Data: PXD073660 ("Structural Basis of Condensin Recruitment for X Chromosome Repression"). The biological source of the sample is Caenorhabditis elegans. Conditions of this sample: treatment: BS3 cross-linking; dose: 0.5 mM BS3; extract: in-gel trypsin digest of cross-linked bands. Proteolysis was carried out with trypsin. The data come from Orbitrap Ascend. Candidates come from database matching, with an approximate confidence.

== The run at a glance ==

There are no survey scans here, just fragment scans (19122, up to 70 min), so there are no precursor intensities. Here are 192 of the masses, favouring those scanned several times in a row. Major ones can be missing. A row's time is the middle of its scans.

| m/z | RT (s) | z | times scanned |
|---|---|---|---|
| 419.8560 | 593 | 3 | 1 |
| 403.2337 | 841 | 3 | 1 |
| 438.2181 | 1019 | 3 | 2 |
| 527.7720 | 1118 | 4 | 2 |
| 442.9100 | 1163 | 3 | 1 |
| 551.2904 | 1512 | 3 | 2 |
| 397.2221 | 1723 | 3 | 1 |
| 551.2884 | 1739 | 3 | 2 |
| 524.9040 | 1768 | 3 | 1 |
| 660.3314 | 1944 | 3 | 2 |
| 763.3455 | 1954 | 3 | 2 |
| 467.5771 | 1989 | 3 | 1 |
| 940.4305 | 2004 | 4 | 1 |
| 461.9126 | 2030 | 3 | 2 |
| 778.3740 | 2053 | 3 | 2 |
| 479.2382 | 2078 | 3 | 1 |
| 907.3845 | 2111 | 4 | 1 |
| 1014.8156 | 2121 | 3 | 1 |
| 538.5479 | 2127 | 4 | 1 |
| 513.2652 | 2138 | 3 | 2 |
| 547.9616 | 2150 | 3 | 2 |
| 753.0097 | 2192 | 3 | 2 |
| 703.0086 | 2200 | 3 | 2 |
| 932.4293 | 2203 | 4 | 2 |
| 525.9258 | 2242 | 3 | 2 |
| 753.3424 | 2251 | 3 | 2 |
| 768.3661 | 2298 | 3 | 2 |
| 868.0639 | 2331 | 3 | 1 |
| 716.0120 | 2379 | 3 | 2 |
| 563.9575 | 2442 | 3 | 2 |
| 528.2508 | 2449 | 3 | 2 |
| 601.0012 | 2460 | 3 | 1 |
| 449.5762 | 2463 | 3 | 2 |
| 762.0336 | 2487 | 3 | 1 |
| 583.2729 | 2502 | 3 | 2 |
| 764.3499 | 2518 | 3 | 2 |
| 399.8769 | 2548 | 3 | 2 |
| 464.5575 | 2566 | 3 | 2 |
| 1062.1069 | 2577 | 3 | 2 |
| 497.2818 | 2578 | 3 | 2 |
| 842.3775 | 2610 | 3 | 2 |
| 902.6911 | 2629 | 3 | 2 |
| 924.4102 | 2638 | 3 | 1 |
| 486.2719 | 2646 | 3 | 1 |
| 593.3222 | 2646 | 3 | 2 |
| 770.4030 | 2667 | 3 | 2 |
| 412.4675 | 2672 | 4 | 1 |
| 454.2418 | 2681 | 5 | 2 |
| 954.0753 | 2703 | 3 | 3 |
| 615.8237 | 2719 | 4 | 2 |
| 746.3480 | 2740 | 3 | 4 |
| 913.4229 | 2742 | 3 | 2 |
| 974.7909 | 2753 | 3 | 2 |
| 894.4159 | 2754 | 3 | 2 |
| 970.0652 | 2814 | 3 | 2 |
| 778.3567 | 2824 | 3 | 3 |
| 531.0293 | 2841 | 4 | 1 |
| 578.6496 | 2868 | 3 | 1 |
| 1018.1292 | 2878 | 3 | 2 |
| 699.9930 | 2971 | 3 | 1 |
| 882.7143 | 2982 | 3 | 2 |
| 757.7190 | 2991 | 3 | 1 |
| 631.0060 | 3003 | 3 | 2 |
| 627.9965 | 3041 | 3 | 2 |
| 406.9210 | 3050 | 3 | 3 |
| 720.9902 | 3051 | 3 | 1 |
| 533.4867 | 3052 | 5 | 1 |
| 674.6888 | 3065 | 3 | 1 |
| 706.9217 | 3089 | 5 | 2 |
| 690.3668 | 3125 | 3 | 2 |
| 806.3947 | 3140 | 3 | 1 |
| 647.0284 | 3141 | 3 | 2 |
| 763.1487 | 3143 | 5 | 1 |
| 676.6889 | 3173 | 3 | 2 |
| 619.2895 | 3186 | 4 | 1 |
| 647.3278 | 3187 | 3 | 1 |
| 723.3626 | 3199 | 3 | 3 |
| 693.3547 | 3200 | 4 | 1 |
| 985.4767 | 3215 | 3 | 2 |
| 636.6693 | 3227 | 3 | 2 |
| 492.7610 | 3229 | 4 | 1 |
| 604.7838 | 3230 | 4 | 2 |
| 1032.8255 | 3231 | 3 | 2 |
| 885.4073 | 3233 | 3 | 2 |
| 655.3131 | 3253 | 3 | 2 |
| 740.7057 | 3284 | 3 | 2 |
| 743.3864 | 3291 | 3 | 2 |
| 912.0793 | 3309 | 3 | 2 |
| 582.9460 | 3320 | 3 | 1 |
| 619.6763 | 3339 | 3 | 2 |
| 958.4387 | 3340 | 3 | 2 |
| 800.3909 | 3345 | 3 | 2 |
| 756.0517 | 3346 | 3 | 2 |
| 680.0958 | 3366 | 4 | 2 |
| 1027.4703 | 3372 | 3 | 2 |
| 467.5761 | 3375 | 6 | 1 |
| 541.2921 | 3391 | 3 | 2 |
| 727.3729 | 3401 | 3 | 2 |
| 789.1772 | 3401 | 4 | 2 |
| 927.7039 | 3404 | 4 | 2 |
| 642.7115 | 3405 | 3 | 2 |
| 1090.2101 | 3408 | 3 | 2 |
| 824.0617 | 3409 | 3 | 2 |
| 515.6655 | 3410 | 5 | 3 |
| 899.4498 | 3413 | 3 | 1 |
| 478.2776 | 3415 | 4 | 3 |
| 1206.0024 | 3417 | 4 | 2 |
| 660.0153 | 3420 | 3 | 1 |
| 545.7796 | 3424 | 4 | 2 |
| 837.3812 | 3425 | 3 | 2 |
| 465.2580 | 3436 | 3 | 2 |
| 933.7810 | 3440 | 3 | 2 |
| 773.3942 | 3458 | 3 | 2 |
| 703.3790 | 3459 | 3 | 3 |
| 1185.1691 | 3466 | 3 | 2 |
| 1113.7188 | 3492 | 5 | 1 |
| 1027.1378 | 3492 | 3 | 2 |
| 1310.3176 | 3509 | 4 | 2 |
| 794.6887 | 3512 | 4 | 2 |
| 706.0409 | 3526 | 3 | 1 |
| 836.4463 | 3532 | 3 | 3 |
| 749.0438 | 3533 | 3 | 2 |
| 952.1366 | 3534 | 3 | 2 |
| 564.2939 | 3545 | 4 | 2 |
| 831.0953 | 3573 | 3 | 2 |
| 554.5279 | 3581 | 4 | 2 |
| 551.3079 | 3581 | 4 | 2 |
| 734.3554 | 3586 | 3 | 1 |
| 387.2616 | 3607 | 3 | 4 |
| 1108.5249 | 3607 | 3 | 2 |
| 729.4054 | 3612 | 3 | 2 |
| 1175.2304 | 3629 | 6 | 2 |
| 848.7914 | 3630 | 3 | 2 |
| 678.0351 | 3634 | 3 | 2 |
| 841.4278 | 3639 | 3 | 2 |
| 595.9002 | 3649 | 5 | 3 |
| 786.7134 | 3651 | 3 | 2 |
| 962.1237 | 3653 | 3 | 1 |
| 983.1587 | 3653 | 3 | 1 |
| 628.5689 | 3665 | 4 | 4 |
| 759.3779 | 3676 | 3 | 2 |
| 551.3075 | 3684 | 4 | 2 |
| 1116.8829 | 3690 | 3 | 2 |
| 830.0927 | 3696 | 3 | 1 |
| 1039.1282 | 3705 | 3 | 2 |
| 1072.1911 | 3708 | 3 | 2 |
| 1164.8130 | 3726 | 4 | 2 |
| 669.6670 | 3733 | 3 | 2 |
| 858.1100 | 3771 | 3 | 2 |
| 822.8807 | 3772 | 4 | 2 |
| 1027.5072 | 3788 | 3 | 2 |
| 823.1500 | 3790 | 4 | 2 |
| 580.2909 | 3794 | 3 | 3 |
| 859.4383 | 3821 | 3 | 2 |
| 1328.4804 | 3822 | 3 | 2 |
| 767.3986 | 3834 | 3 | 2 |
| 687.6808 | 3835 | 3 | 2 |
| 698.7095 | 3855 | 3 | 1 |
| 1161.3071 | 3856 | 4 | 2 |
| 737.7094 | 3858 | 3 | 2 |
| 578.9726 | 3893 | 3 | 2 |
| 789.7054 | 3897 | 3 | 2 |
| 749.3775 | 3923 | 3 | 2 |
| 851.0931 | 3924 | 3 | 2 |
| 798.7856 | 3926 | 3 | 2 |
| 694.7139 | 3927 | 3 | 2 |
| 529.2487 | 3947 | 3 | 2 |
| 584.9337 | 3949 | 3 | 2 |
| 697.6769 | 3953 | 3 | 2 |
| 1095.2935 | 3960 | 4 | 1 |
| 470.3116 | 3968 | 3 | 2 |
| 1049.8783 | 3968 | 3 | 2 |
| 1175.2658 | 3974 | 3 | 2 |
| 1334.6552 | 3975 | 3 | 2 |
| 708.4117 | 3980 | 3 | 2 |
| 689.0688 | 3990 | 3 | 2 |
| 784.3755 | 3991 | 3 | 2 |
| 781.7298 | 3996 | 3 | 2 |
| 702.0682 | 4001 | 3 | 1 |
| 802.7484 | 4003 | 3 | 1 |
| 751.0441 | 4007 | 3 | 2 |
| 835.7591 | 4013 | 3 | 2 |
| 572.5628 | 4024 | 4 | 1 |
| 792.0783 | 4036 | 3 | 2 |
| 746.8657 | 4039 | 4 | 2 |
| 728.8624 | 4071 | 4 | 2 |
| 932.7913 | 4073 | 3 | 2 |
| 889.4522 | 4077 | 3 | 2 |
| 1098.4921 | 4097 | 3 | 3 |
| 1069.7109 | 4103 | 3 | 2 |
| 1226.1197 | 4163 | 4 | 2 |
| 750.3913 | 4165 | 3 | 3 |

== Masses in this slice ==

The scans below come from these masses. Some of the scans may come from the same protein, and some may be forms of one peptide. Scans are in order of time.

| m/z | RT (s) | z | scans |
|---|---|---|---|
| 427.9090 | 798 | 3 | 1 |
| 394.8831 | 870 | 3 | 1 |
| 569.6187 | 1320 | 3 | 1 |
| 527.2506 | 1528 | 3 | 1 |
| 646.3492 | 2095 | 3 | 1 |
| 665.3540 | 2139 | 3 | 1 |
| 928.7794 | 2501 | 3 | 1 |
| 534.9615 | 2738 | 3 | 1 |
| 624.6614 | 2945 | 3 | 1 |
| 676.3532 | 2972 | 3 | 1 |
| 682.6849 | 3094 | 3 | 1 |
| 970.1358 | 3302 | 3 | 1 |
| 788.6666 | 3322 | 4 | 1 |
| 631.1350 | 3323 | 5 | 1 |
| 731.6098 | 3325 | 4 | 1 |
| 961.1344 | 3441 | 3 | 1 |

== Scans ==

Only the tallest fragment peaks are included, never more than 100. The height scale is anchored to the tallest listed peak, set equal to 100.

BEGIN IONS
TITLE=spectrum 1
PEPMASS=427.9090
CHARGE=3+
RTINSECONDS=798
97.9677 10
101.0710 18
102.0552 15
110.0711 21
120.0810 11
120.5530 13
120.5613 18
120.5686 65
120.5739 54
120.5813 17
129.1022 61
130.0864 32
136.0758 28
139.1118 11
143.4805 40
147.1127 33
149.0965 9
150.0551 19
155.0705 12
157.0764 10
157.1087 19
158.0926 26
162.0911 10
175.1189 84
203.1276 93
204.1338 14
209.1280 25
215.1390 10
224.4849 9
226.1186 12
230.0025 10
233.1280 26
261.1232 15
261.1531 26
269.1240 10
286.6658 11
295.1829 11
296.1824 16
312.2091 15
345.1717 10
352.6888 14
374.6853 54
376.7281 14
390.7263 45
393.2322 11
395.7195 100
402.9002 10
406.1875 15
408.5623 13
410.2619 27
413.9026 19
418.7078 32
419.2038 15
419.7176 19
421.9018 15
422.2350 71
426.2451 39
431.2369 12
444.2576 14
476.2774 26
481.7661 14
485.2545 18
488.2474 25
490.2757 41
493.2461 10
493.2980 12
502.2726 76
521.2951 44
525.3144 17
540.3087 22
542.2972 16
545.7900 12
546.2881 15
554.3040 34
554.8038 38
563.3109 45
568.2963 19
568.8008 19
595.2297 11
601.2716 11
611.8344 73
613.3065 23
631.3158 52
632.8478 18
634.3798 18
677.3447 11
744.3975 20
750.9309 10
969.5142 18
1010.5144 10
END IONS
Matched peaks: 101.0710 is immonium Q; 102.0552 is immonium E; 157.1087 is b2^2+; 158.0926 is y1-NH3; 175.1189 is y1; 261.1531 is b4-NH3^2+; 296.1824 is b2-NH3; 390.7263 is b6^2+; 393.2322 is b3-NH3; 410.2619 is b3; 421.9018 is p-H2O^3+; 422.2350 is p-NH3^3+; 426.2451 is b7^2+; 431.2369 is y3; 481.7661 is b8-NH3^2+; 485.2545 is y8^2+; 490.2757 is b8^2+; 502.2726 is y4; 521.2951 is b4-NH3; 545.7900 is b9-NH3^2+; 546.2881 is b9-NH3^2+ iso1; 554.3040 is b9^2+; 554.8038 is y9-NH3^2+; 563.3109 is y9^2+; 613.3065 is y5-H2O; 631.3158 is y5; 634.3798 is b5-NH3; 744.3975 is y6; 969.5142 is y8
Leading candidate: RRPQIEAQQR (0.99)
Source protein: Mitotic chromosome and X-chromosome-associated protein mix-1 (mix-1, Q09591)

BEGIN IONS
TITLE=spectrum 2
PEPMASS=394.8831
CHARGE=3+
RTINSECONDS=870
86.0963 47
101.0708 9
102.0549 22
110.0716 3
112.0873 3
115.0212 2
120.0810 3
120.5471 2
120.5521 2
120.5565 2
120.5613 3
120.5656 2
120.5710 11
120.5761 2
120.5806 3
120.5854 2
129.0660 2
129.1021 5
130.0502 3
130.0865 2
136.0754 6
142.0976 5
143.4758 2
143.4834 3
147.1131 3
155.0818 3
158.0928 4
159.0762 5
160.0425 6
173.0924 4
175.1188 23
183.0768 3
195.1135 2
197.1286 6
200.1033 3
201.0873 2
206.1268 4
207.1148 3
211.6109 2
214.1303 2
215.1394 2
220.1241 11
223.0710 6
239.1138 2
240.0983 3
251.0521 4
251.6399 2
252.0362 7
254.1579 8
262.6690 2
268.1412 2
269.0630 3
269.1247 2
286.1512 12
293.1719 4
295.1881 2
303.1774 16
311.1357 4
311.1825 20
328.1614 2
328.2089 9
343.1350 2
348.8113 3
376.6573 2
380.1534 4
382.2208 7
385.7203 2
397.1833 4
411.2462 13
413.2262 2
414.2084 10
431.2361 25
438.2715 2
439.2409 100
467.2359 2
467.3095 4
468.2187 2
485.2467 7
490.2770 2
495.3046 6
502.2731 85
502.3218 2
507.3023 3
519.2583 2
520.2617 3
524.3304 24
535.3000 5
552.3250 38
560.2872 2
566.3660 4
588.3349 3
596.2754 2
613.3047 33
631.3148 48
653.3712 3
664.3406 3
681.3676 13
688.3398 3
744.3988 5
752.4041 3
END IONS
Against scan 1, the neutral mass is about 99.08 Da lighter. The peaks in common include scan 1's y1, y3, y4, y5 and y6. Shifted by that mass: scan 1's b3 to 311.1825 (b2 here).
Matched peaks: 86.0963 is immonium L/I; 101.0708 is immonium Q; 102.0549 is immonium E; 112.0873 is immonium R-NH3; 158.0928 is y1-NH3; 173.0924 is int. EA-CO; 175.1188 is y1; 183.0768 is int. EA-H2O; 200.1033 is int. AQ; 201.0873 is int. EA; 211.6109 is b3-NH3^2+; 214.1303 is b1; 220.1241 is b3^2+; 251.6399 is y4^2+; 286.1512 is y2-NH3; 293.1719 is b2-H2O; 303.1774 is y2; 311.1825 is b2; 328.1614 is int. AQQ; 411.2462 is a3; 413.2262 is y3-H2O; 414.2084 is y3-NH3; 431.2361 is y3; 439.2409 is b3; 485.2467 is y4-NH3; 502.2731 is y4; 524.3304 is a4; 535.3000 is b4-NH3; 552.3250 is b4; 613.3047 is y5-H2O; 631.3148 is y5; 653.3712 is a5; 664.3406 is b5-NH3; 681.3676 is b5; 744.3988 is y6; 752.4041 is b6
Leading candidate: (+57.02)-RPQIEAQQR (0.90)
Source protein: Mitotic chromosome and X-chromosome-associated protein mix-1 (mix-1, Q09591)

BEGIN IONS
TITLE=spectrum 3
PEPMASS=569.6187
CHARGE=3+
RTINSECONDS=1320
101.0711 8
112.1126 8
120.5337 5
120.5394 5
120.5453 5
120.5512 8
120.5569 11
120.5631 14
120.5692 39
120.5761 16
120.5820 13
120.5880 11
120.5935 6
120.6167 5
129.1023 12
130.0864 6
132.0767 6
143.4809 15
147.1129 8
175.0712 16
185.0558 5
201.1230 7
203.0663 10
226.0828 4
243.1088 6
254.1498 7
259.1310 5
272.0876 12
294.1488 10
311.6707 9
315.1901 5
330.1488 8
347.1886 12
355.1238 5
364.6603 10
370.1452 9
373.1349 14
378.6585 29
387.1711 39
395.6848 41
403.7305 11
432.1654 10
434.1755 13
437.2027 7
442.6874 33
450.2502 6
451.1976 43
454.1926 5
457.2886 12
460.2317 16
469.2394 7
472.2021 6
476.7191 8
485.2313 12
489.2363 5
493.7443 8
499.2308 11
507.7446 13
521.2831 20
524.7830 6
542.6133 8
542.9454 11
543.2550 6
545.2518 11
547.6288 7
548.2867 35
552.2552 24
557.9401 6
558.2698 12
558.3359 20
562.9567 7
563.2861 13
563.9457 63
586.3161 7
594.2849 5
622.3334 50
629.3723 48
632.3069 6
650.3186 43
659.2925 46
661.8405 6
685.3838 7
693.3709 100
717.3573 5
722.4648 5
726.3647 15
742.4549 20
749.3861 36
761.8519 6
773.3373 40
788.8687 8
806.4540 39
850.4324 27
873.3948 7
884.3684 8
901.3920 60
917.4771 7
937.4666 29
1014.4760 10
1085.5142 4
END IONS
Matched peaks: 101.0711 is immonium Q; 129.1023 is y1-H2O; 130.0864 is y1-NH3; 147.1129 is y1; 243.1088 is int. NQ; 311.6707 is y5^2+; 315.1901 is y6-CH4SO^2+; 330.1488 is b5^2+; 347.1886 is y6^2+; 378.6585 is b6-NH3^2+; 387.1711 is b6^2+; 403.7305 is y7^2+; 432.1654 is b3; 442.6874 is b7-NH3^2+; 450.2502 is y3; 451.1976 is b7^2+; 457.2886 is y4-CH4SO; 499.2308 is b8-NH3^2+; 507.7446 is b8^2+; 521.2831 is y4; 524.7830 is y9^2+; 543.2550 is b9^2+; 545.2518 is b4; 548.2867 is p-CH4SO^3+; 558.3359 is y5-CH4SO; 563.9457 is p-NH3^3+; 622.3334 is y5; 629.3723 is y6-CH4SO; 659.2925 is b5; 693.3709 is y6; 742.4549 is y7-CH4SO; 773.3373 is b6; 806.4540 is y7; 873.3948 is a7; 884.3684 is b7-NH3; 901.3920 is b7; 917.4771 is y8-NH3; 1014.4760 is b8; 1085.5142 is b9
Leading candidate: C(+57.02)RDLNNQLATAM(+15.99)RK (0.99)
Source protein: Mitotic chromosome and X-chromosome-associated protein mix-1 (mix-1, Q09591)

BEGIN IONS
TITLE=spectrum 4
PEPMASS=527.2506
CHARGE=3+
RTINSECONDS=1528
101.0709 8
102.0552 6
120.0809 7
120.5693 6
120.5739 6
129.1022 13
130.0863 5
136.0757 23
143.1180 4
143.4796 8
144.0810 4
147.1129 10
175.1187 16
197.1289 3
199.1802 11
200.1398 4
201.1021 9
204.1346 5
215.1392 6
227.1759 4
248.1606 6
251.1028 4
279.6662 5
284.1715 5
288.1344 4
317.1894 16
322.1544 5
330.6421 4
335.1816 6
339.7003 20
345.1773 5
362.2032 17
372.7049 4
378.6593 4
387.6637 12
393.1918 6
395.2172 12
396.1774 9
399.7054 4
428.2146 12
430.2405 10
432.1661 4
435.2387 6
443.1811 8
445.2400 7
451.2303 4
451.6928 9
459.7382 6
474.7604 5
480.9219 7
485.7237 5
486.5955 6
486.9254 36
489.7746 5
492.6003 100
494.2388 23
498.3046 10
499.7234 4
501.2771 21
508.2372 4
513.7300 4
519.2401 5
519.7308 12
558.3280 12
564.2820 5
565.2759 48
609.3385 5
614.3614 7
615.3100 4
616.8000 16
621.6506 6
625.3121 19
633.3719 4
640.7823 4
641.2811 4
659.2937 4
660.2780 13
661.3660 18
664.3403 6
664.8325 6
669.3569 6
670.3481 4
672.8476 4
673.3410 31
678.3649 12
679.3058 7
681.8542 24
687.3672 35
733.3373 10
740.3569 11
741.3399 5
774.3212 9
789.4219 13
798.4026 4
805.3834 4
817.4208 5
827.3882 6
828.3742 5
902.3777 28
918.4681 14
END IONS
Matched peaks: 101.0709 is immonium Q; 175.1187 is y1; 322.1544 is y2; 330.6421 is b5^2+; 378.6593 is b6-H2O^2+; 387.6637 is b6^2+; 393.1918 is y3; 430.2405 is y4-CH4SO; 432.1661 is b3; 443.1811 is b7-NH3^2+; 451.6928 is b7^2+; 494.2388 is y4; 499.7234 is b8-NH3^2+; 501.2771 is y5-CH4SO; 508.2372 is b8^2+; 565.2759 is y5; 614.3614 is y6-CH4SO; 660.2780 is b5; 678.3649 is y6; 774.3212 is b6; 902.3777 is b7
Leading candidate: C(+57.02)RDLN(+0.98)NQLATAM(+15.99)R (0.95)
Source protein: Mitotic chromosome and X-chromosome-associated protein mix-1 (mix-1, Q09591)

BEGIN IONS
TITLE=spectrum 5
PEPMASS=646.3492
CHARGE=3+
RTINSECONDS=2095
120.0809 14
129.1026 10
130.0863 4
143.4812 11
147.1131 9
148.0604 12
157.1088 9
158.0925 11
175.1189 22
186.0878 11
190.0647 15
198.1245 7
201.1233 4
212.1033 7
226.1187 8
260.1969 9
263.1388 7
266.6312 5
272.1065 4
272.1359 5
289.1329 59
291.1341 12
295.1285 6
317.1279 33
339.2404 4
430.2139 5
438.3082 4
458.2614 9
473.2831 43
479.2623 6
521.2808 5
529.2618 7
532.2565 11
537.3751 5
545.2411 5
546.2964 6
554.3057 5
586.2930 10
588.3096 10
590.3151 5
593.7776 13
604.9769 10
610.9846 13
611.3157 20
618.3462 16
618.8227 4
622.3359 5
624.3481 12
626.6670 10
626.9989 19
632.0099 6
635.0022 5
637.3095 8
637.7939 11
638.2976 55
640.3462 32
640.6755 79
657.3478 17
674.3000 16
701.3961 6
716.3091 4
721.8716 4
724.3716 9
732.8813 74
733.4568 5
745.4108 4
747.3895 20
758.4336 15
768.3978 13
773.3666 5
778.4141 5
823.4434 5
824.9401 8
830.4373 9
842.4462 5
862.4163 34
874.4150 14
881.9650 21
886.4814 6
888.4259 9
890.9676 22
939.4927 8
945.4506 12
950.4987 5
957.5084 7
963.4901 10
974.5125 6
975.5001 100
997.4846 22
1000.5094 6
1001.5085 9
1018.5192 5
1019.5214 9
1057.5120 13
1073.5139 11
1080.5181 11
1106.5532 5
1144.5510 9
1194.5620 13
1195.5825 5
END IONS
Matched peaks: 157.1088 is y1-H2O; 158.0925 is y1-NH3; 175.1189 is y1; 272.1359 is y2-NH3; 473.2831 is y4; 554.3057 is b9^2+; 588.3096 is y5; 618.8227 is b10^2+; 624.3481 is b5; 640.3462 is p-H2O^3+; 640.6755 is p-NH3^3+; 657.3478 is y11^2+; 701.3961 is y6; 721.8716 is y12^2+; 724.3716 is b12-NH3^2+; 732.8813 is b12^2+; 768.3978 is b13^2+; 778.4141 is y13^2+; 823.4434 is b7; 824.9401 is b14^2+; 830.4373 is y7; 842.4462 is y14^2+; 881.9650 is b15^2+; 890.9676 is y15^2+
Leading candidate: RPQIEAQQRELDALNR (0.99)
Source protein: Mitotic chromosome and X-chromosome-associated protein mix-1 (mix-1, Q09591)

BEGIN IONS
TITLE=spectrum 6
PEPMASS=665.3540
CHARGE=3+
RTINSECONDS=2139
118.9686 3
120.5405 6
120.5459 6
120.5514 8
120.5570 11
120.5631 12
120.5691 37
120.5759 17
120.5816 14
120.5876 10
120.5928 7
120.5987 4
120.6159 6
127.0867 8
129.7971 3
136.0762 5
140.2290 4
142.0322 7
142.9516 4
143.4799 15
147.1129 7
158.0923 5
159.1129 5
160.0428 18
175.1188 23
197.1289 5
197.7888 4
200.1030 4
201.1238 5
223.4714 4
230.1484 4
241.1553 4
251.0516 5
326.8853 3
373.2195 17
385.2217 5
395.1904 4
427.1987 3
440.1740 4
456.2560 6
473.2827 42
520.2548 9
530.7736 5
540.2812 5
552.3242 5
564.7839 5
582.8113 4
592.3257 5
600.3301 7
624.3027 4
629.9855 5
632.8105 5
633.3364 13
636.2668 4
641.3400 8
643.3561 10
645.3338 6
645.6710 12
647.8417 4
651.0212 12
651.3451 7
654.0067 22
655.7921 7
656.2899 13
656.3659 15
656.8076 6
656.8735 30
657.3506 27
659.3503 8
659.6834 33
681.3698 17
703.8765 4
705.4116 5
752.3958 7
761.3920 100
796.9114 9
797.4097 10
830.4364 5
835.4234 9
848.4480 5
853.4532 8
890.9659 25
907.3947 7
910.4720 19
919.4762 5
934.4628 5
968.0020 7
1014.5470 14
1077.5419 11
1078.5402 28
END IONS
Matched peaks: 158.0923 is y1-NH3; 175.1188 is y1; 385.2217 is y3-NH3; 456.2560 is y4-NH3; 473.2827 is y4; 552.3242 is b4; 582.8113 is b9^2+; 657.3506 is y11^2+; 659.3503 is p-H2O^3+; 659.6834 is p-NH3^3+; 681.3698 is b5; 703.8765 is b11^2+; 752.3958 is b6; 761.3920 is b12^2+; 796.9114 is b13^2+; 797.4097 is b13^2+ iso1; 830.4364 is y7; 853.4532 is b14^2+; 890.9659 is y15^2+; 910.4720 is b15^2+
Leading candidate: (+57.02)-RPQIEAQQRELDALNR (0.45)
Source protein: Mitotic chromosome and X-chromosome-associated protein mix-1 (mix-1, Q09591), if the peptide is right

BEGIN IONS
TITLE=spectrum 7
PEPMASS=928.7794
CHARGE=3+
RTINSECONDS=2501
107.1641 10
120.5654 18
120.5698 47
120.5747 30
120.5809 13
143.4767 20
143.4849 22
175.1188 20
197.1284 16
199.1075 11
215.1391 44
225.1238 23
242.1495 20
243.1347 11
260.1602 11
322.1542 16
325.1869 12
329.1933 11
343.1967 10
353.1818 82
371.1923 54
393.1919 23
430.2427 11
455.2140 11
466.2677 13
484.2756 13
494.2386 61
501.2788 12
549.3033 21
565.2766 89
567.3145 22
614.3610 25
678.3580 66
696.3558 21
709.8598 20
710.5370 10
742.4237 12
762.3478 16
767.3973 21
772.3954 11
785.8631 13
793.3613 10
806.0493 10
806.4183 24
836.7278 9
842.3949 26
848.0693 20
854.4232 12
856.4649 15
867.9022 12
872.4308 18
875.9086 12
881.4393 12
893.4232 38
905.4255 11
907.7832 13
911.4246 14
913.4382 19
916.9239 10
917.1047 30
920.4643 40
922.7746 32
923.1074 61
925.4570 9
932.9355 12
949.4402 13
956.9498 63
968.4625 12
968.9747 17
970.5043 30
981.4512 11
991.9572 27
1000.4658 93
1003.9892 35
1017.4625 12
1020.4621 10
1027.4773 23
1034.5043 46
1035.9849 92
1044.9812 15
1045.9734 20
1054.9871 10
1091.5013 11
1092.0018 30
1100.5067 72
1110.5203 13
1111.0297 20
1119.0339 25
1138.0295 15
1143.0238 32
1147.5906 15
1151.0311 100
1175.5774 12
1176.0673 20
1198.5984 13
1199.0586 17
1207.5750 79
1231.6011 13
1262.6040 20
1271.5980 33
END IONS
Compared with scan 4, the neutral mass is about 1204.59 Da heavier. Shared peaks include that scan's y1, y2, y3, y4, y5 and y6. Shifted by that mass, divided by the ion's charge: scan 4's b5^2+ to 932.9355 (b16^2+ here), b8^2+ to 1110.5203 (b19^2+ here).
Matched peaks: 175.1188 is y1; 215.1391 is a2; 225.1238 is b2-H2O; 242.1495 is int. LQ; 243.1347 is b2; 322.1542 is y2; 329.1933 is y3-CH4SO; 343.1967 is a3; 353.1818 is b3-H2O; 371.1923 is b3; 393.1919 is y3; 430.2427 is y4-CH4SO; 466.2677 is b4-H2O; 484.2756 is b4; 494.2386 is y4; 501.2788 is y5-CH4SO; 565.2766 is y5; 567.3145 is b5-H2O; 614.3610 is y6-CH4SO; 678.3580 is y6; 696.3558 is b6-H2O; 709.8598 is y12^2+; 742.4237 is y7-CH4SO; 767.3973 is b7-H2O; 806.4183 is y7; 848.0693 is y22^3+; 854.4232 is b8-H2O; 856.4649 is y8-CH4SO; 872.4308 is b8; 875.9086 is b15^2+; 881.4393 is y15-CH4SO^2+; 913.4382 is y15^2+; 920.4643 is y8; 922.7746 is p-H2O^3+; 923.1074 is p-NH3^3+; 932.9355 is b16^2+; 956.9498 is y16^2+; 968.4625 is y17-CH4SO^2+; 970.5043 is y9-CH4SO; 981.4512 is b17-NH3^2+; 991.9572 is y17-NH3^2+; 1000.4658 is y17^2+; 1003.9892 is y18-CH4SO^2+; 1027.4773 is y18-NH3^2+; 1034.5043 is y9; 1035.9849 is y18^2+; 1044.9812 is b18-H2O^2+; 1091.5013 is y19-H2O^2+; 1092.0018 is y19-NH3^2+; 1100.5067 is y19^2+; 1110.5203 is b19^2+; 1111.0297 is b19^2+ iso1; 1119.0339 is y20-CH4SO^2+; 1147.5906 is y10; 1151.0311 is y20^2+; 1175.5774 is y21-CH4SO^2+; 1198.5984 is b11-NH3; 1199.0586 is y21-NH3^2+; 1207.5750 is y21^2+; 1262.6040 is y11; 1271.5980 is y22^2+
Leading candidate: ELQLTEASSQKC(+47.98)RDLNNQLATAM(+15.99)R (0.85)
Source protein: Mitotic chromosome and X-chromosome-associated protein mix-1 (mix-1, Q09591)

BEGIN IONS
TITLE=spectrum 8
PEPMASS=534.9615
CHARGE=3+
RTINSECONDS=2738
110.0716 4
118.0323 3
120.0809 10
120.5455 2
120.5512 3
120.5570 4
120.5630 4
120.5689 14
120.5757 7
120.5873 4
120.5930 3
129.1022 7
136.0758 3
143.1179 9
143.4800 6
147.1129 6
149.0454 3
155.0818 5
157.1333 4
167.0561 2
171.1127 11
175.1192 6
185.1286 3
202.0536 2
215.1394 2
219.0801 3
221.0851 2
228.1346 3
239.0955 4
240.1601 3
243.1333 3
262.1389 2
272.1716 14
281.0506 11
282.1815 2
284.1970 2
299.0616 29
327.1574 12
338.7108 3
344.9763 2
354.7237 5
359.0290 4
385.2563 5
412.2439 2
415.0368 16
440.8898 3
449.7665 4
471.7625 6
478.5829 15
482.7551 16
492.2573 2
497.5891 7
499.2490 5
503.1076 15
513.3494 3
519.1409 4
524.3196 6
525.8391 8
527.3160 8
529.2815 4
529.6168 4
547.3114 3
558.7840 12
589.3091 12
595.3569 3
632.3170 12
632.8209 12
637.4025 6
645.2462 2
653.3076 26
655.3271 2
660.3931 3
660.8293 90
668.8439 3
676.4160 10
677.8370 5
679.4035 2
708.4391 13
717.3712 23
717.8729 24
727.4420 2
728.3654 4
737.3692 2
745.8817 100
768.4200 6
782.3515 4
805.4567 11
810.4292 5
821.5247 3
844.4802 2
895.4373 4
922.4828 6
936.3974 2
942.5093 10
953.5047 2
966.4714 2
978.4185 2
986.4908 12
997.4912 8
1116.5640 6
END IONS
Matched peaks: 136.0758 is immonium Y; 175.1192 is y1; 327.1574 is y5^2+; 354.7237 is b7^2+; 492.2573 is y4-CH4SO; 524.3196 is b5; 529.2815 is p-NH3^3+; 529.6168 is p-NH3^3+ iso1; 589.3091 is y5-CH4SO; 637.4025 is b6; 653.3076 is y5; 708.4391 is b7; 782.3515 is y6; 821.5247 is b8; 895.4373 is y7; 966.4714 is y8
Leading candidate: NKPALIALEPM(+15.99)YAR (0.70)
Source protein: Mitotic chromosome and X-chromosome-associated protein mix-1 (mix-1, Q09591), if the peptide is right

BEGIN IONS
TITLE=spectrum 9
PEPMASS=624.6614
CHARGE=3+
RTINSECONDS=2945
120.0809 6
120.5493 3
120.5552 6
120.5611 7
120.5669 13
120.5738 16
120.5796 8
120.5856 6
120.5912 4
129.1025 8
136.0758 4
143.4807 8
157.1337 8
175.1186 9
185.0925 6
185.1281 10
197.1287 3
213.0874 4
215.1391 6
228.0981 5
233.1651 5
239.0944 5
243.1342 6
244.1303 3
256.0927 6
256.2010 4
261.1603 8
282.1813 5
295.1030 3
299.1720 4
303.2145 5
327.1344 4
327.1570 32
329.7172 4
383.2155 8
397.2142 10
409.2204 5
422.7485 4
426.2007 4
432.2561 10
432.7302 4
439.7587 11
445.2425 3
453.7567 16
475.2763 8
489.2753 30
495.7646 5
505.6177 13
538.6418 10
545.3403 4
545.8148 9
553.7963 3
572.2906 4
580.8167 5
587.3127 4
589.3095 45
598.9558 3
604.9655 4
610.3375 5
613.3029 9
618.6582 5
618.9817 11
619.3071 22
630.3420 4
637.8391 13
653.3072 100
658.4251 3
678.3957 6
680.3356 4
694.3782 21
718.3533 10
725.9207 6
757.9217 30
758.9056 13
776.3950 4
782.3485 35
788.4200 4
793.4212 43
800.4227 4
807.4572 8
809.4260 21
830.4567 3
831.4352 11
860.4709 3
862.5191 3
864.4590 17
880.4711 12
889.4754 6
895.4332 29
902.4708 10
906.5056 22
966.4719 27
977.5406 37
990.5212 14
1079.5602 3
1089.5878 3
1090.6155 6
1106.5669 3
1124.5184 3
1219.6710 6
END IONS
Matched peaks: 136.0758 is immonium Y; 157.1337 is int. AL-CO; 175.1186 is y1; 185.0925 is a2; 185.1281 is int. AL; 213.0874 is b2; 215.1391 is int. LE-CO; 243.1342 is int. LE; 282.1813 is int. PAL; 327.1570 is y5^2+; 397.2142 is b8^2+; 409.2204 is y3; 445.2425 is b9-NH3^2+; 453.7567 is b9^2+; 489.2753 is b10^2+; 545.8148 is b11^2+; 589.3095 is y5-CH4SO; 610.3375 is b12^2+; 618.6582 is p-H2O^3+; 618.9817 is p-NH3^3+; 653.3072 is y5; 680.3356 is b7; 718.3533 is y6-CH4SO; 776.3950 is b8-NH3; 782.3485 is y6; 793.4212 is b8; 830.4567 is y15^2+; 831.4352 is y7-CH4SO; 889.4754 is b9-NH3; 895.4332 is y7; 902.4708 is y8-CH4SO; 906.5056 is b9; 966.4719 is y8; 977.5406 is b10; 1079.5602 is y9; 1090.6155 is b11; 1219.6710 is b12
Leading candidate: DPGNKPALIALEPM(+15.99)YAR (0.98)
Source protein: Mitotic chromosome and X-chromosome-associated protein mix-1 (mix-1, Q09591)

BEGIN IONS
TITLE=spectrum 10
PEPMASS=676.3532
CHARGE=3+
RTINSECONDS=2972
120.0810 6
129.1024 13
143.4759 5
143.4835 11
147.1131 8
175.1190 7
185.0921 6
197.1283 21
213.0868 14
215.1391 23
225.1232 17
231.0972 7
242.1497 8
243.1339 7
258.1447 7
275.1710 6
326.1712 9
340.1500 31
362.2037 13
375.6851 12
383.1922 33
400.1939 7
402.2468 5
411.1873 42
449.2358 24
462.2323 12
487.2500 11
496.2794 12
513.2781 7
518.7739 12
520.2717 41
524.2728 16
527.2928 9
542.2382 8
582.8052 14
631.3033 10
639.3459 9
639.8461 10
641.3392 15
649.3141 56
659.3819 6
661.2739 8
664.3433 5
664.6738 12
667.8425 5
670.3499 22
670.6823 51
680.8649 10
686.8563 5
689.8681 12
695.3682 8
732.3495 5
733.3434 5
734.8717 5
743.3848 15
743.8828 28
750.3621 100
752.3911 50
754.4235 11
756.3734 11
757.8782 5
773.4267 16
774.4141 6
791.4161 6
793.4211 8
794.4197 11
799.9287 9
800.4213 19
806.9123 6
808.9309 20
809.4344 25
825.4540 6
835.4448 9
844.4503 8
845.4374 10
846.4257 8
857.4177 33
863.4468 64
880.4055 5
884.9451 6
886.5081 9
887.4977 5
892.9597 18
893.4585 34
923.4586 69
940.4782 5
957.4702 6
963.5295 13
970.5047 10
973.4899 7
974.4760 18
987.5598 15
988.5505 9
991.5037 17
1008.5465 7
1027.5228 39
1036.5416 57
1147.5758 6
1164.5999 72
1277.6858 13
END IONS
Matched peaks: 129.1024 is y1-H2O; 147.1131 is y1; 213.0868 is int. TE-H2O; 215.1391 is a2; 225.1232 is y4^2+; 231.0972 is int. TE; 242.1497 is int. LQ; 243.1339 is b2; 258.1447 is y2-NH3; 275.1710 is y2; 340.1500 is b3; 362.2037 is y3; 375.6851 is y7^2+; 383.1922 is a4; 400.1939 is int. NRE; 411.1873 is b4; 449.2358 is y4; 462.2323 is b8^2+; 487.2500 is y9-H2O^2+; 496.2794 is a5; 513.2781 is int. LNRE; 518.7739 is b9^2+; 520.2717 is y5; 524.2728 is b5; 527.2928 is int. RELQ; 582.8052 is b10^2+; 631.3033 is y6-H2O; 639.3459 is b11^2+; 639.8461 is b11^2+ iso1; 649.3141 is y6; 670.3499 is p-H2O^3+; 670.6823 is p-NH3^3+; 680.8649 is b12-H2O^2+; 686.8563 is y12-NH3^2+; 689.8681 is b12^2+; 695.3682 is y12^2+; 732.3495 is y7-H2O; 743.3848 is y13-H2O^2+; 743.8828 is y13-NH3^2+; 750.3621 is y7; 752.3911 is y13^2+; 794.4197 is b7; 799.9287 is y14-H2O^2+; 800.4213 is y14-NH3^2+; 808.9309 is y14^2+; 809.4344 is y14^2+ iso1; 835.4448 is y15-H2O^2+; 844.4503 is y15^2+; 845.4374 is y8-H2O; 846.4257 is y8-NH3; 863.4468 is y8; 892.9597 is y16^2+; 893.4585 is y16^2+ iso1; 923.4586 is b8; 973.4899 is y9-H2O; 974.4760 is y9-NH3; 991.5037 is y9; 1008.5465 is a9; 1036.5416 is b9; 1147.5758 is b10-NH3; 1164.5999 is b10; 1277.6858 is b11
Leading candidate: ELD(-18.01)ALNRELQLTEASSQK (0.50) or ELDALNRE(-18.01)LQLTEASSQK (0.25)
Source protein: Mitotic chromosome and X-chromosome-associated protein mix-1 (mix-1, Q09591), if the peptide is right

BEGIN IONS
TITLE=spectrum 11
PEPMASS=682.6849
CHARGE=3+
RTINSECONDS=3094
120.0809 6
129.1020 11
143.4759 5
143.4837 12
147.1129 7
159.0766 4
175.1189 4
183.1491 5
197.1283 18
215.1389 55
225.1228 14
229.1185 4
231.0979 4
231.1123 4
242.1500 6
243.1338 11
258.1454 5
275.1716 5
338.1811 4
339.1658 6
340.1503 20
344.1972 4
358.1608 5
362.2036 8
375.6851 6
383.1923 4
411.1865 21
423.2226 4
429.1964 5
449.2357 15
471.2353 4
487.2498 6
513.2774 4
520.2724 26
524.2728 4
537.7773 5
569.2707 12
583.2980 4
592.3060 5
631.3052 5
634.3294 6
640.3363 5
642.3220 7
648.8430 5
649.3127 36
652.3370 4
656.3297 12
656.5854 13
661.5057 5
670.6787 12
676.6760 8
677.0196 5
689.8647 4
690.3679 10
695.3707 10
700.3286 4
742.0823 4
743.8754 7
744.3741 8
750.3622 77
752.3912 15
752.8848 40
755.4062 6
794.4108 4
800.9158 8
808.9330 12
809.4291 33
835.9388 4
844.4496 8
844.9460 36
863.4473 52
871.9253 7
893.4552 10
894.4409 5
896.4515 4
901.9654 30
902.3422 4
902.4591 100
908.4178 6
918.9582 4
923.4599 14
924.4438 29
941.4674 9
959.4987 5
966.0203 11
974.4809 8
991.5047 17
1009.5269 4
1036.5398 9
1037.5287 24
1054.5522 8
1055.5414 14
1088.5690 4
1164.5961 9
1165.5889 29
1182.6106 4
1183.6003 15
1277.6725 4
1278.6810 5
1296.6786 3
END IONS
Matched peaks: 129.1020 is y1-H2O; 147.1129 is y1; 159.0766 is int. AS; 215.1389 is a2; 225.1228 is y4^2+; 229.1185 is int. LD; 231.0979 is int. TE; 242.1500 is int. LQ; 243.1338 is b2; 258.1454 is y2-NH3; 275.1716 is y2; 340.1503 is b3-H2O; 344.1972 is y3-H2O; 358.1608 is b3; 362.2036 is y3; 375.6851 is y7^2+; 411.1865 is b4-H2O; 423.2226 is y8-H2O^2+; 429.1964 is b4; 449.2357 is y4; 487.2498 is y9-H2O^2+; 520.2724 is y5; 524.2728 is b5-H2O; 583.2980 is b10-H2O^2+; 592.3060 is b10^2+; 631.3052 is y6-H2O; 640.3363 is b11-NH3^2+; 648.8430 is b11^2+; 649.3127 is y6; 676.6760 is p-H2O^3+; 690.3679 is b12-H2O^2+; 695.3707 is y12^2+; 743.8754 is y13-H2O^2+; 744.3741 is y13-NH3^2+; 750.3622 is y7; 752.8848 is y13^2+; 800.9158 is y14-NH3^2+; 809.4291 is y14^2+; 835.9388 is y15-H2O^2+; 844.9460 is y15^2+; 863.4473 is y8; 893.4552 is y16-H2O^2+; 902.4591 is y16^2+; 924.4438 is b8-H2O; 941.4674 is b17-H2O^2+; 974.4809 is y9-NH3; 991.5047 is y9; 1037.5287 is b9-H2O; 1055.5414 is b9; 1165.5889 is b10-H2O; 1183.6003 is b10; 1278.6810 is b11-H2O; 1296.6786 is b11
Leading candidate: ELDALN(+0.98)RELQLTEASSQK (0.30) or ELDALNRELQ(+0.98)LTEASSQK (0.30)
Source protein: Mitotic chromosome and X-chromosome-associated protein mix-1 (mix-1, Q09591), if the peptide is right

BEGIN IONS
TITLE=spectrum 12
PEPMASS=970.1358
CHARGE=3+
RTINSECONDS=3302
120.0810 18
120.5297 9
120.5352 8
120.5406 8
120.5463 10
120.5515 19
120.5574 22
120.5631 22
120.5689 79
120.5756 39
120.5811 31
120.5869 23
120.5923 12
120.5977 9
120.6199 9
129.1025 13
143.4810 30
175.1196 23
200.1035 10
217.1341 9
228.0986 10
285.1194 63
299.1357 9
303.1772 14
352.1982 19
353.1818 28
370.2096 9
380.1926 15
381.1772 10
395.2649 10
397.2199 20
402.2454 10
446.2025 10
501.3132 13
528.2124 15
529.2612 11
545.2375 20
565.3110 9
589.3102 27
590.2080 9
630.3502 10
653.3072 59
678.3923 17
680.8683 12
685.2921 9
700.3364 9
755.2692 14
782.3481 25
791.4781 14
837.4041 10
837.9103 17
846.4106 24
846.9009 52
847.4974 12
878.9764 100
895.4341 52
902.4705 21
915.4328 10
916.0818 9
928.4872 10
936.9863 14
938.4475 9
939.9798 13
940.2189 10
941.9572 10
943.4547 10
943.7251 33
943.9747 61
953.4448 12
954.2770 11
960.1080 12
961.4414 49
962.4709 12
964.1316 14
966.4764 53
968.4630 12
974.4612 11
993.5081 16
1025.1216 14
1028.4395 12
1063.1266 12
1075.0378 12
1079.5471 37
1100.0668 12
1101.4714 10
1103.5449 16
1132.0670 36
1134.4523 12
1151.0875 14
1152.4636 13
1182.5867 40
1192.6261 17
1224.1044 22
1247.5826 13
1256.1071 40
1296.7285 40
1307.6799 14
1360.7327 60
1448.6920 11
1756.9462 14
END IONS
Relative to scan 9, the neutral mass is about 1036.42 Da heavier. Recurring here: scan 9's y1, y5, y6, y7, y8 and y9. Moved by the same mass, divided by the ion's charge: that scan's b8^2+ to 915.4328 (b18^2+ here).
Matched peaks: 175.1196 is y1; 395.2649 is int. PALI; 397.2199 is int. PGNK; 528.2124 is b5-NH3; 545.2375 is b5; 565.3110 is int. PGNKPA; 589.3102 is y5-CH4SO; 653.3072 is y5; 680.8683 is y12^2+; 685.2921 is b7-H2O; 782.3481 is y6; 878.9764 is y16^2+; 895.4341 is y7; 902.4705 is y8-CH4SO; 915.4328 is b18^2+; 964.1316 is p-H2O^3+; 966.4764 is y8; 993.5081 is y18^2+; 1075.0378 is y19^2+; 1079.5471 is y9; 1100.0668 is y21-CH4SO^2+; 1103.5449 is y20^2+; 1132.0670 is y21^2+; 1134.4523 is b11-H2O; 1152.4636 is b11; 1182.5867 is y22^2+; 1192.6261 is y10; 1296.7285 is y12-CH4SO; 1360.7327 is y12; 1756.9462 is y16
Leading candidate: T(+27.99)NGIMTGGYNDPGNKPALIALEPM(+15.99)YAR (0.65)
Source protein: Mitotic chromosome and X-chromosome-associated protein mix-1 (mix-1, Q09591), if the peptide is right

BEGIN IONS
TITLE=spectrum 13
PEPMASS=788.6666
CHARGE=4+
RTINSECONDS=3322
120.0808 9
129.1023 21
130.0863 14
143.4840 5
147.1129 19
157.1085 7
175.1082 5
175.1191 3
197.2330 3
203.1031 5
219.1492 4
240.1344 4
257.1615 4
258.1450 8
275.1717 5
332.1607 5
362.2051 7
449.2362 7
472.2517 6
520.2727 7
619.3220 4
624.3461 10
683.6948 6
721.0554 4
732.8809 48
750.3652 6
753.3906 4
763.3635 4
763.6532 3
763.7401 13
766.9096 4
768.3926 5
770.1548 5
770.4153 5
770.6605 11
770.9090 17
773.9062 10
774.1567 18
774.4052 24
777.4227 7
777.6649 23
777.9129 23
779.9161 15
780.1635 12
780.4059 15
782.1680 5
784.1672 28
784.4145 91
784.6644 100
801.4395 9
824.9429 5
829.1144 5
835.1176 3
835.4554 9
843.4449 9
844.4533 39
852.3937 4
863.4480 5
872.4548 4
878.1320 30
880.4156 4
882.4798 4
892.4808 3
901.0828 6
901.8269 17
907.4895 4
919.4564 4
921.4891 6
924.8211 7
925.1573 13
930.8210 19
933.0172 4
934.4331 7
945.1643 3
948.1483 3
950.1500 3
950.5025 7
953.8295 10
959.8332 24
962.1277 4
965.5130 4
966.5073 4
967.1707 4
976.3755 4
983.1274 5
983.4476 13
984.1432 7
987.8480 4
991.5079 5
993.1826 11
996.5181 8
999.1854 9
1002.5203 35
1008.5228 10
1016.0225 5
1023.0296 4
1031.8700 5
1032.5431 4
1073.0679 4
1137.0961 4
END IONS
Relative to scan 5, this peptide measures about 1214.61 Da heavier. The peaks in common include scan 5's b5, b12^2+ and b14^2+.
Matched peaks: 129.1023 is y1-H2O; 130.0863 is y1-NH3; 147.1129 is y1; 257.1615 is y2-H2O; 258.1450 is y2-NH3; 275.1717 is y2; 362.2051 is y3; 449.2362 is y4; 520.2727 is y5; 624.3461 is b5; 721.0554 is b18^3+; 732.8809 is b12^2+; 750.3652 is y7; 763.7401 is b19^3+; 784.1672 is p-H2O^4+; 784.4145 is p-NH3^4+; 784.6644 is p-NH3^4+ iso1; 801.4395 is b20^3+; 824.9429 is b14^2+; 835.1176 is b21^3+; 835.4554 is y15-H2O^2+; 843.4449 is y22^3+; 844.4533 is y15^2+; 863.4480 is y8; 878.1320 is b22^3+; 930.8210 is b24^3+; 959.8332 is b25^3+; 991.5079 is y9; 999.1854 is y26^3+; 1002.5203 is b26^3+; 1016.0225 is b17-NH3^2+; 1023.0296 is y18^2+
Leading candidate: RPQIEAQQRELDALNRELQLTEASSQK (0.99)
Source protein: Mitotic chromosome and X-chromosome-associated protein mix-1 (mix-1, Q09591)

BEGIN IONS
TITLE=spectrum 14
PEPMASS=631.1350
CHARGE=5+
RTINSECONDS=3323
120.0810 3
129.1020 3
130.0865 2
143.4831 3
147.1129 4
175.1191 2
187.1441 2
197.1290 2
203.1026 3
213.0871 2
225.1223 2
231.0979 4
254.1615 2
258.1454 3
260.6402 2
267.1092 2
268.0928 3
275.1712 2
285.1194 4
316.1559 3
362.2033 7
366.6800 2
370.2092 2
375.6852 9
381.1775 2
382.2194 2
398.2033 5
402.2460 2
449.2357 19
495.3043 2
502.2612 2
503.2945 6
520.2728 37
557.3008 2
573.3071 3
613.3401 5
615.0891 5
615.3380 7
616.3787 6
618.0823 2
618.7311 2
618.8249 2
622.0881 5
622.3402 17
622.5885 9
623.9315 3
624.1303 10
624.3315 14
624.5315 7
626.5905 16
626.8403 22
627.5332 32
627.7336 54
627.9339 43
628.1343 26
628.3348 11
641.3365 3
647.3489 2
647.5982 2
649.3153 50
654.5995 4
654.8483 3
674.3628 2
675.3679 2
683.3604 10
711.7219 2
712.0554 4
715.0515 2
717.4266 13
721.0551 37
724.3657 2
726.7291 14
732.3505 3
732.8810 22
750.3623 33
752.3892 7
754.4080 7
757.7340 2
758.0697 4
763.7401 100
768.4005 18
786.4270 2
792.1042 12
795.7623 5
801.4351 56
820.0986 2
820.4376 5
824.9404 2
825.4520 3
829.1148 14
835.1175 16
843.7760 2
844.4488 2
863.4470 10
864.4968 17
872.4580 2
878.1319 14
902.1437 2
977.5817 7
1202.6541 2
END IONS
Same neutral mass as scan 13, at another charge and at about the same time. The peaks in common include scan 13's y1, y2, y3, y4, y5, y7, y8 and y15^2+.
Matched peaks: 129.1020 is y1-H2O; 130.0865 is y1-NH3; 147.1129 is y1; 203.1026 is int. TE-CO; 213.0871 is int. TE-H2O; 225.1223 is y4^2+; 231.0979 is int. TE; 254.1615 is b2; 258.1454 is y2-NH3; 260.6402 is y5^2+; 275.1712 is y2; 316.1559 is y6-H2O^2+; 362.2033 is y3; 366.6800 is y7-H2O^2+; 375.6852 is y7^2+; 382.2194 is b3; 449.2357 is y4; 495.3043 is b4; 502.2612 is y5-H2O; 520.2728 is y5; 618.8249 is b10^2+; 627.5332 is p-H2O^5+; 627.7336 is p-NH3^5+; 627.9339 is p-NH3^5+ iso1; 628.1343 is p-NH3^5+ iso2; 628.3348 is p-NH3^5+ iso3; 649.3153 is y6; 675.3679 is b11^2+; 683.3604 is b17^3+; 721.0551 is b18^3+; 724.3657 is b12-NH3^2+; 732.3505 is y7-H2O; 732.8810 is b12^2+; 750.3623 is y7; 752.3892 is y13^2+; 763.7401 is b19^3+; 768.4005 is b13^2+; 801.4351 is b20^3+; 824.9404 is b14^2+; 835.1175 is b21^3+; 844.4488 is y15^2+; 863.4470 is y8; 878.1319 is b22^3+
Leading candidate: RPQIEAQQRELDALNRELQLTEASSQK (0.99)
Source protein: Mitotic chromosome and X-chromosome-associated protein mix-1 (mix-1, Q09591)

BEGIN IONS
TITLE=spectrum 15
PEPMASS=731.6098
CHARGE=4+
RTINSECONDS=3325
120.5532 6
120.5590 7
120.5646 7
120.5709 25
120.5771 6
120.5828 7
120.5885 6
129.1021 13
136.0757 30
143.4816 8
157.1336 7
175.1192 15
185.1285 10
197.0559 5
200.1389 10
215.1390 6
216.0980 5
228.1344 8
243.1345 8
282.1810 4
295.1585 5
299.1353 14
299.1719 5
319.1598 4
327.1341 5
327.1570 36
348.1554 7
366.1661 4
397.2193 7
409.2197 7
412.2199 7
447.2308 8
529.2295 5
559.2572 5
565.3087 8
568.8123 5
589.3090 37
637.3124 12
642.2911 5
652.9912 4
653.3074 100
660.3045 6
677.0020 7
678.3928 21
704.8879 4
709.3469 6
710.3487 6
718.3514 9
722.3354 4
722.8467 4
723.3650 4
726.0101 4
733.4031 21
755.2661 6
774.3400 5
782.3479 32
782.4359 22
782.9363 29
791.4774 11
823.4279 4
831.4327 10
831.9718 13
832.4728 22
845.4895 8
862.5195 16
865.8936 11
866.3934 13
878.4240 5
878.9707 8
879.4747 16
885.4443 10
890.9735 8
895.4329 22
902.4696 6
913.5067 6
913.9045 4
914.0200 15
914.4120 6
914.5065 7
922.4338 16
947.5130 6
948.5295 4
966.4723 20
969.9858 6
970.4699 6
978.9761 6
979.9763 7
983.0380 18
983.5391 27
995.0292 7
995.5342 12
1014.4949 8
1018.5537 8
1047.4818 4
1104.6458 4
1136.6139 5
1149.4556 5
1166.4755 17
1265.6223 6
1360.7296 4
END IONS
Matched peaks: -
Leading candidate: none found

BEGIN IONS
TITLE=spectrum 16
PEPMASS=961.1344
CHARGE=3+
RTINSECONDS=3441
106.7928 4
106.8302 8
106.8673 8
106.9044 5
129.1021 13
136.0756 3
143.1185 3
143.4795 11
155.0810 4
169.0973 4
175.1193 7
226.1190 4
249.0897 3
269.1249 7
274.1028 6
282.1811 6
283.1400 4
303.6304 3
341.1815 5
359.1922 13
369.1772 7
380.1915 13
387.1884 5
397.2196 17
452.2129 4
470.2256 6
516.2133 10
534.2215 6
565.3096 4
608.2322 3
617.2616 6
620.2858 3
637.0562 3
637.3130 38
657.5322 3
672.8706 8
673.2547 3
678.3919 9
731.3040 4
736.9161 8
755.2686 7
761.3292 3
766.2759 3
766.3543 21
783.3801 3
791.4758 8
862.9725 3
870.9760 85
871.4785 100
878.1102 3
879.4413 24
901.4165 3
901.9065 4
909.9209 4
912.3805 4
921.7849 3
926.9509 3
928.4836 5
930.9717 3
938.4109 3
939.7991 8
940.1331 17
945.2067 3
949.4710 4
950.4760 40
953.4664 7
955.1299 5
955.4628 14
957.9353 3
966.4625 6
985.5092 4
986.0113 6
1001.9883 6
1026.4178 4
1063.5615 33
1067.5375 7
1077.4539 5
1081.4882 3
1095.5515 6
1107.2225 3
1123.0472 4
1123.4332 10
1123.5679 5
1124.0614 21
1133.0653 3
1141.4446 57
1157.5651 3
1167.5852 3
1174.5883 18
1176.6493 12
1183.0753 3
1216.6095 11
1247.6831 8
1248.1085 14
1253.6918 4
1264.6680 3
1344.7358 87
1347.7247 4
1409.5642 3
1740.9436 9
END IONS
Matched peaks: 136.0756 is immonium Y; 155.0810 is int. PG; 169.0973 is int. PA; 175.1193 is y1; 249.0897 is int. M(+15.99)T; 269.1249 is int. PGN; 274.1028 is b3; 282.1811 is int. PAL; 359.1922 is a4; 369.1772 is b4-H2O; 387.1884 is b4; 397.2196 is int. PGNK; 470.2256 is b5-CH4SO; 516.2133 is b5-H2O; 534.2215 is b5; 565.3096 is int. PGNKPA; 617.2616 is b6-H2O; 620.2858 is y5-NH3; 637.3130 is y5; 672.8706 is y12^2+; 731.3040 is b8-H2O; 736.9161 is y13^2+; 766.3543 is y6; 870.9760 is y16^2+; 871.4785 is y16^2+ iso1; 879.4413 is y7; 901.4165 is b18-NH3^2+; 909.9209 is b18^2+; 912.3805 is b9; 928.4836 is y17^2+; 939.7991 is p-CH4SO^3+; 940.1331 is p-CH4SO^3+ iso1; 950.4760 is y8; 955.1299 is p-H2O^3+; 955.4628 is p-NH3^3+; 966.4625 is b19^2+; 985.5092 is y18^2+; 986.0113 is y18^2+ iso1; 1001.9883 is b20^2+; 1026.4178 is b10; 1063.5615 is y9; 1077.4539 is b11-CH4SO; 1095.5515 is y20^2+; 1123.0472 is b22^2+; 1123.4332 is b11-H2O; 1124.0614 is y21^2+; 1141.4446 is b11; 1174.5883 is y22^2+; 1176.6493 is y10; 1247.6831 is y11; 1248.1085 is y23^2+; 1344.7358 is y12; 1409.5642 is b14; 1740.9436 is y16
Leading candidate: TN(+0.98)GIM(+15.99)TGGYNDPGNKPALIALEPMYAR (0.95)
Source protein: Mitotic chromosome and X-chromosome-associated protein mix-1 (mix-1, Q09591)

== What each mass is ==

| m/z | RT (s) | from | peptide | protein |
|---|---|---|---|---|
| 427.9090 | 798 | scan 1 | RRPQIEAQQR | mix-1 |
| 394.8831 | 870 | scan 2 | (+57.02)-RPQIEAQQR | mix-1 |
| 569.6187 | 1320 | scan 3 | C(+57.02)RDLNNQLATAM(+15.99)RK | mix-1 |
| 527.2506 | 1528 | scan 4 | C(+57.02)RDLN(+0.98)NQLATAM(+15.99)R | mix-1 |
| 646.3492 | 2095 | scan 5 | RPQIEAQQRELDALNR | mix-1 |
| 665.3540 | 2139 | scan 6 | (+57.02)-RPQIEAQQRELDALNR (only a guess) | mix-1, if the peptide is right |
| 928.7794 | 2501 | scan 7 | ELQLTEASSQKC(+47.98)RDLNNQLATAM(+15.99)R | mix-1 |
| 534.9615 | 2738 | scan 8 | NKPALIALEPM(+15.99)YAR (uncertain) | mix-1, if the peptide is right |
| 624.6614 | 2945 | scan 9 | DPGNKPALIALEPM(+15.99)YAR | mix-1 |
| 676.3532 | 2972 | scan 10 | ELD(-18.01)ALNRELQLTEASSQK (uncertain) | mix-1, if the peptide is right |
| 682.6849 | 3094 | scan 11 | ELDALN(+0.98)RELQLTEASSQK (only a guess) | mix-1, if the peptide is right |
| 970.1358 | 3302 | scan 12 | T(+27.99)NGIMTGGYNDPGNKPALIALEPM(+15.99)YAR (uncertain) | mix-1, if the peptide is right |
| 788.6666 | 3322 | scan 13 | RPQIEAQQRELDALNRELQLTEASSQK | mix-1 |
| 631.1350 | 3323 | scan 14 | RPQIEAQQRELDALNRELQLTEASSQK | mix-1 |
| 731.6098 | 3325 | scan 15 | unknown | - |
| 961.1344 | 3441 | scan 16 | TN(+0.98)GIM(+15.99)TGGYNDPGNKPALIALEPMYAR | mix-1 |

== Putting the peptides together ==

- Scans 1, 2, 3, 4, 5, 7, 9, 13, 14 and 16: 9 peptides of Mitotic chromosome and X-chromosome-associated protein mix-1 (mix-1, Q09591). These scans cover residues 673-740 of its 1244 residues. Scans 6, 8, 10, 11 and 12 may belong here too.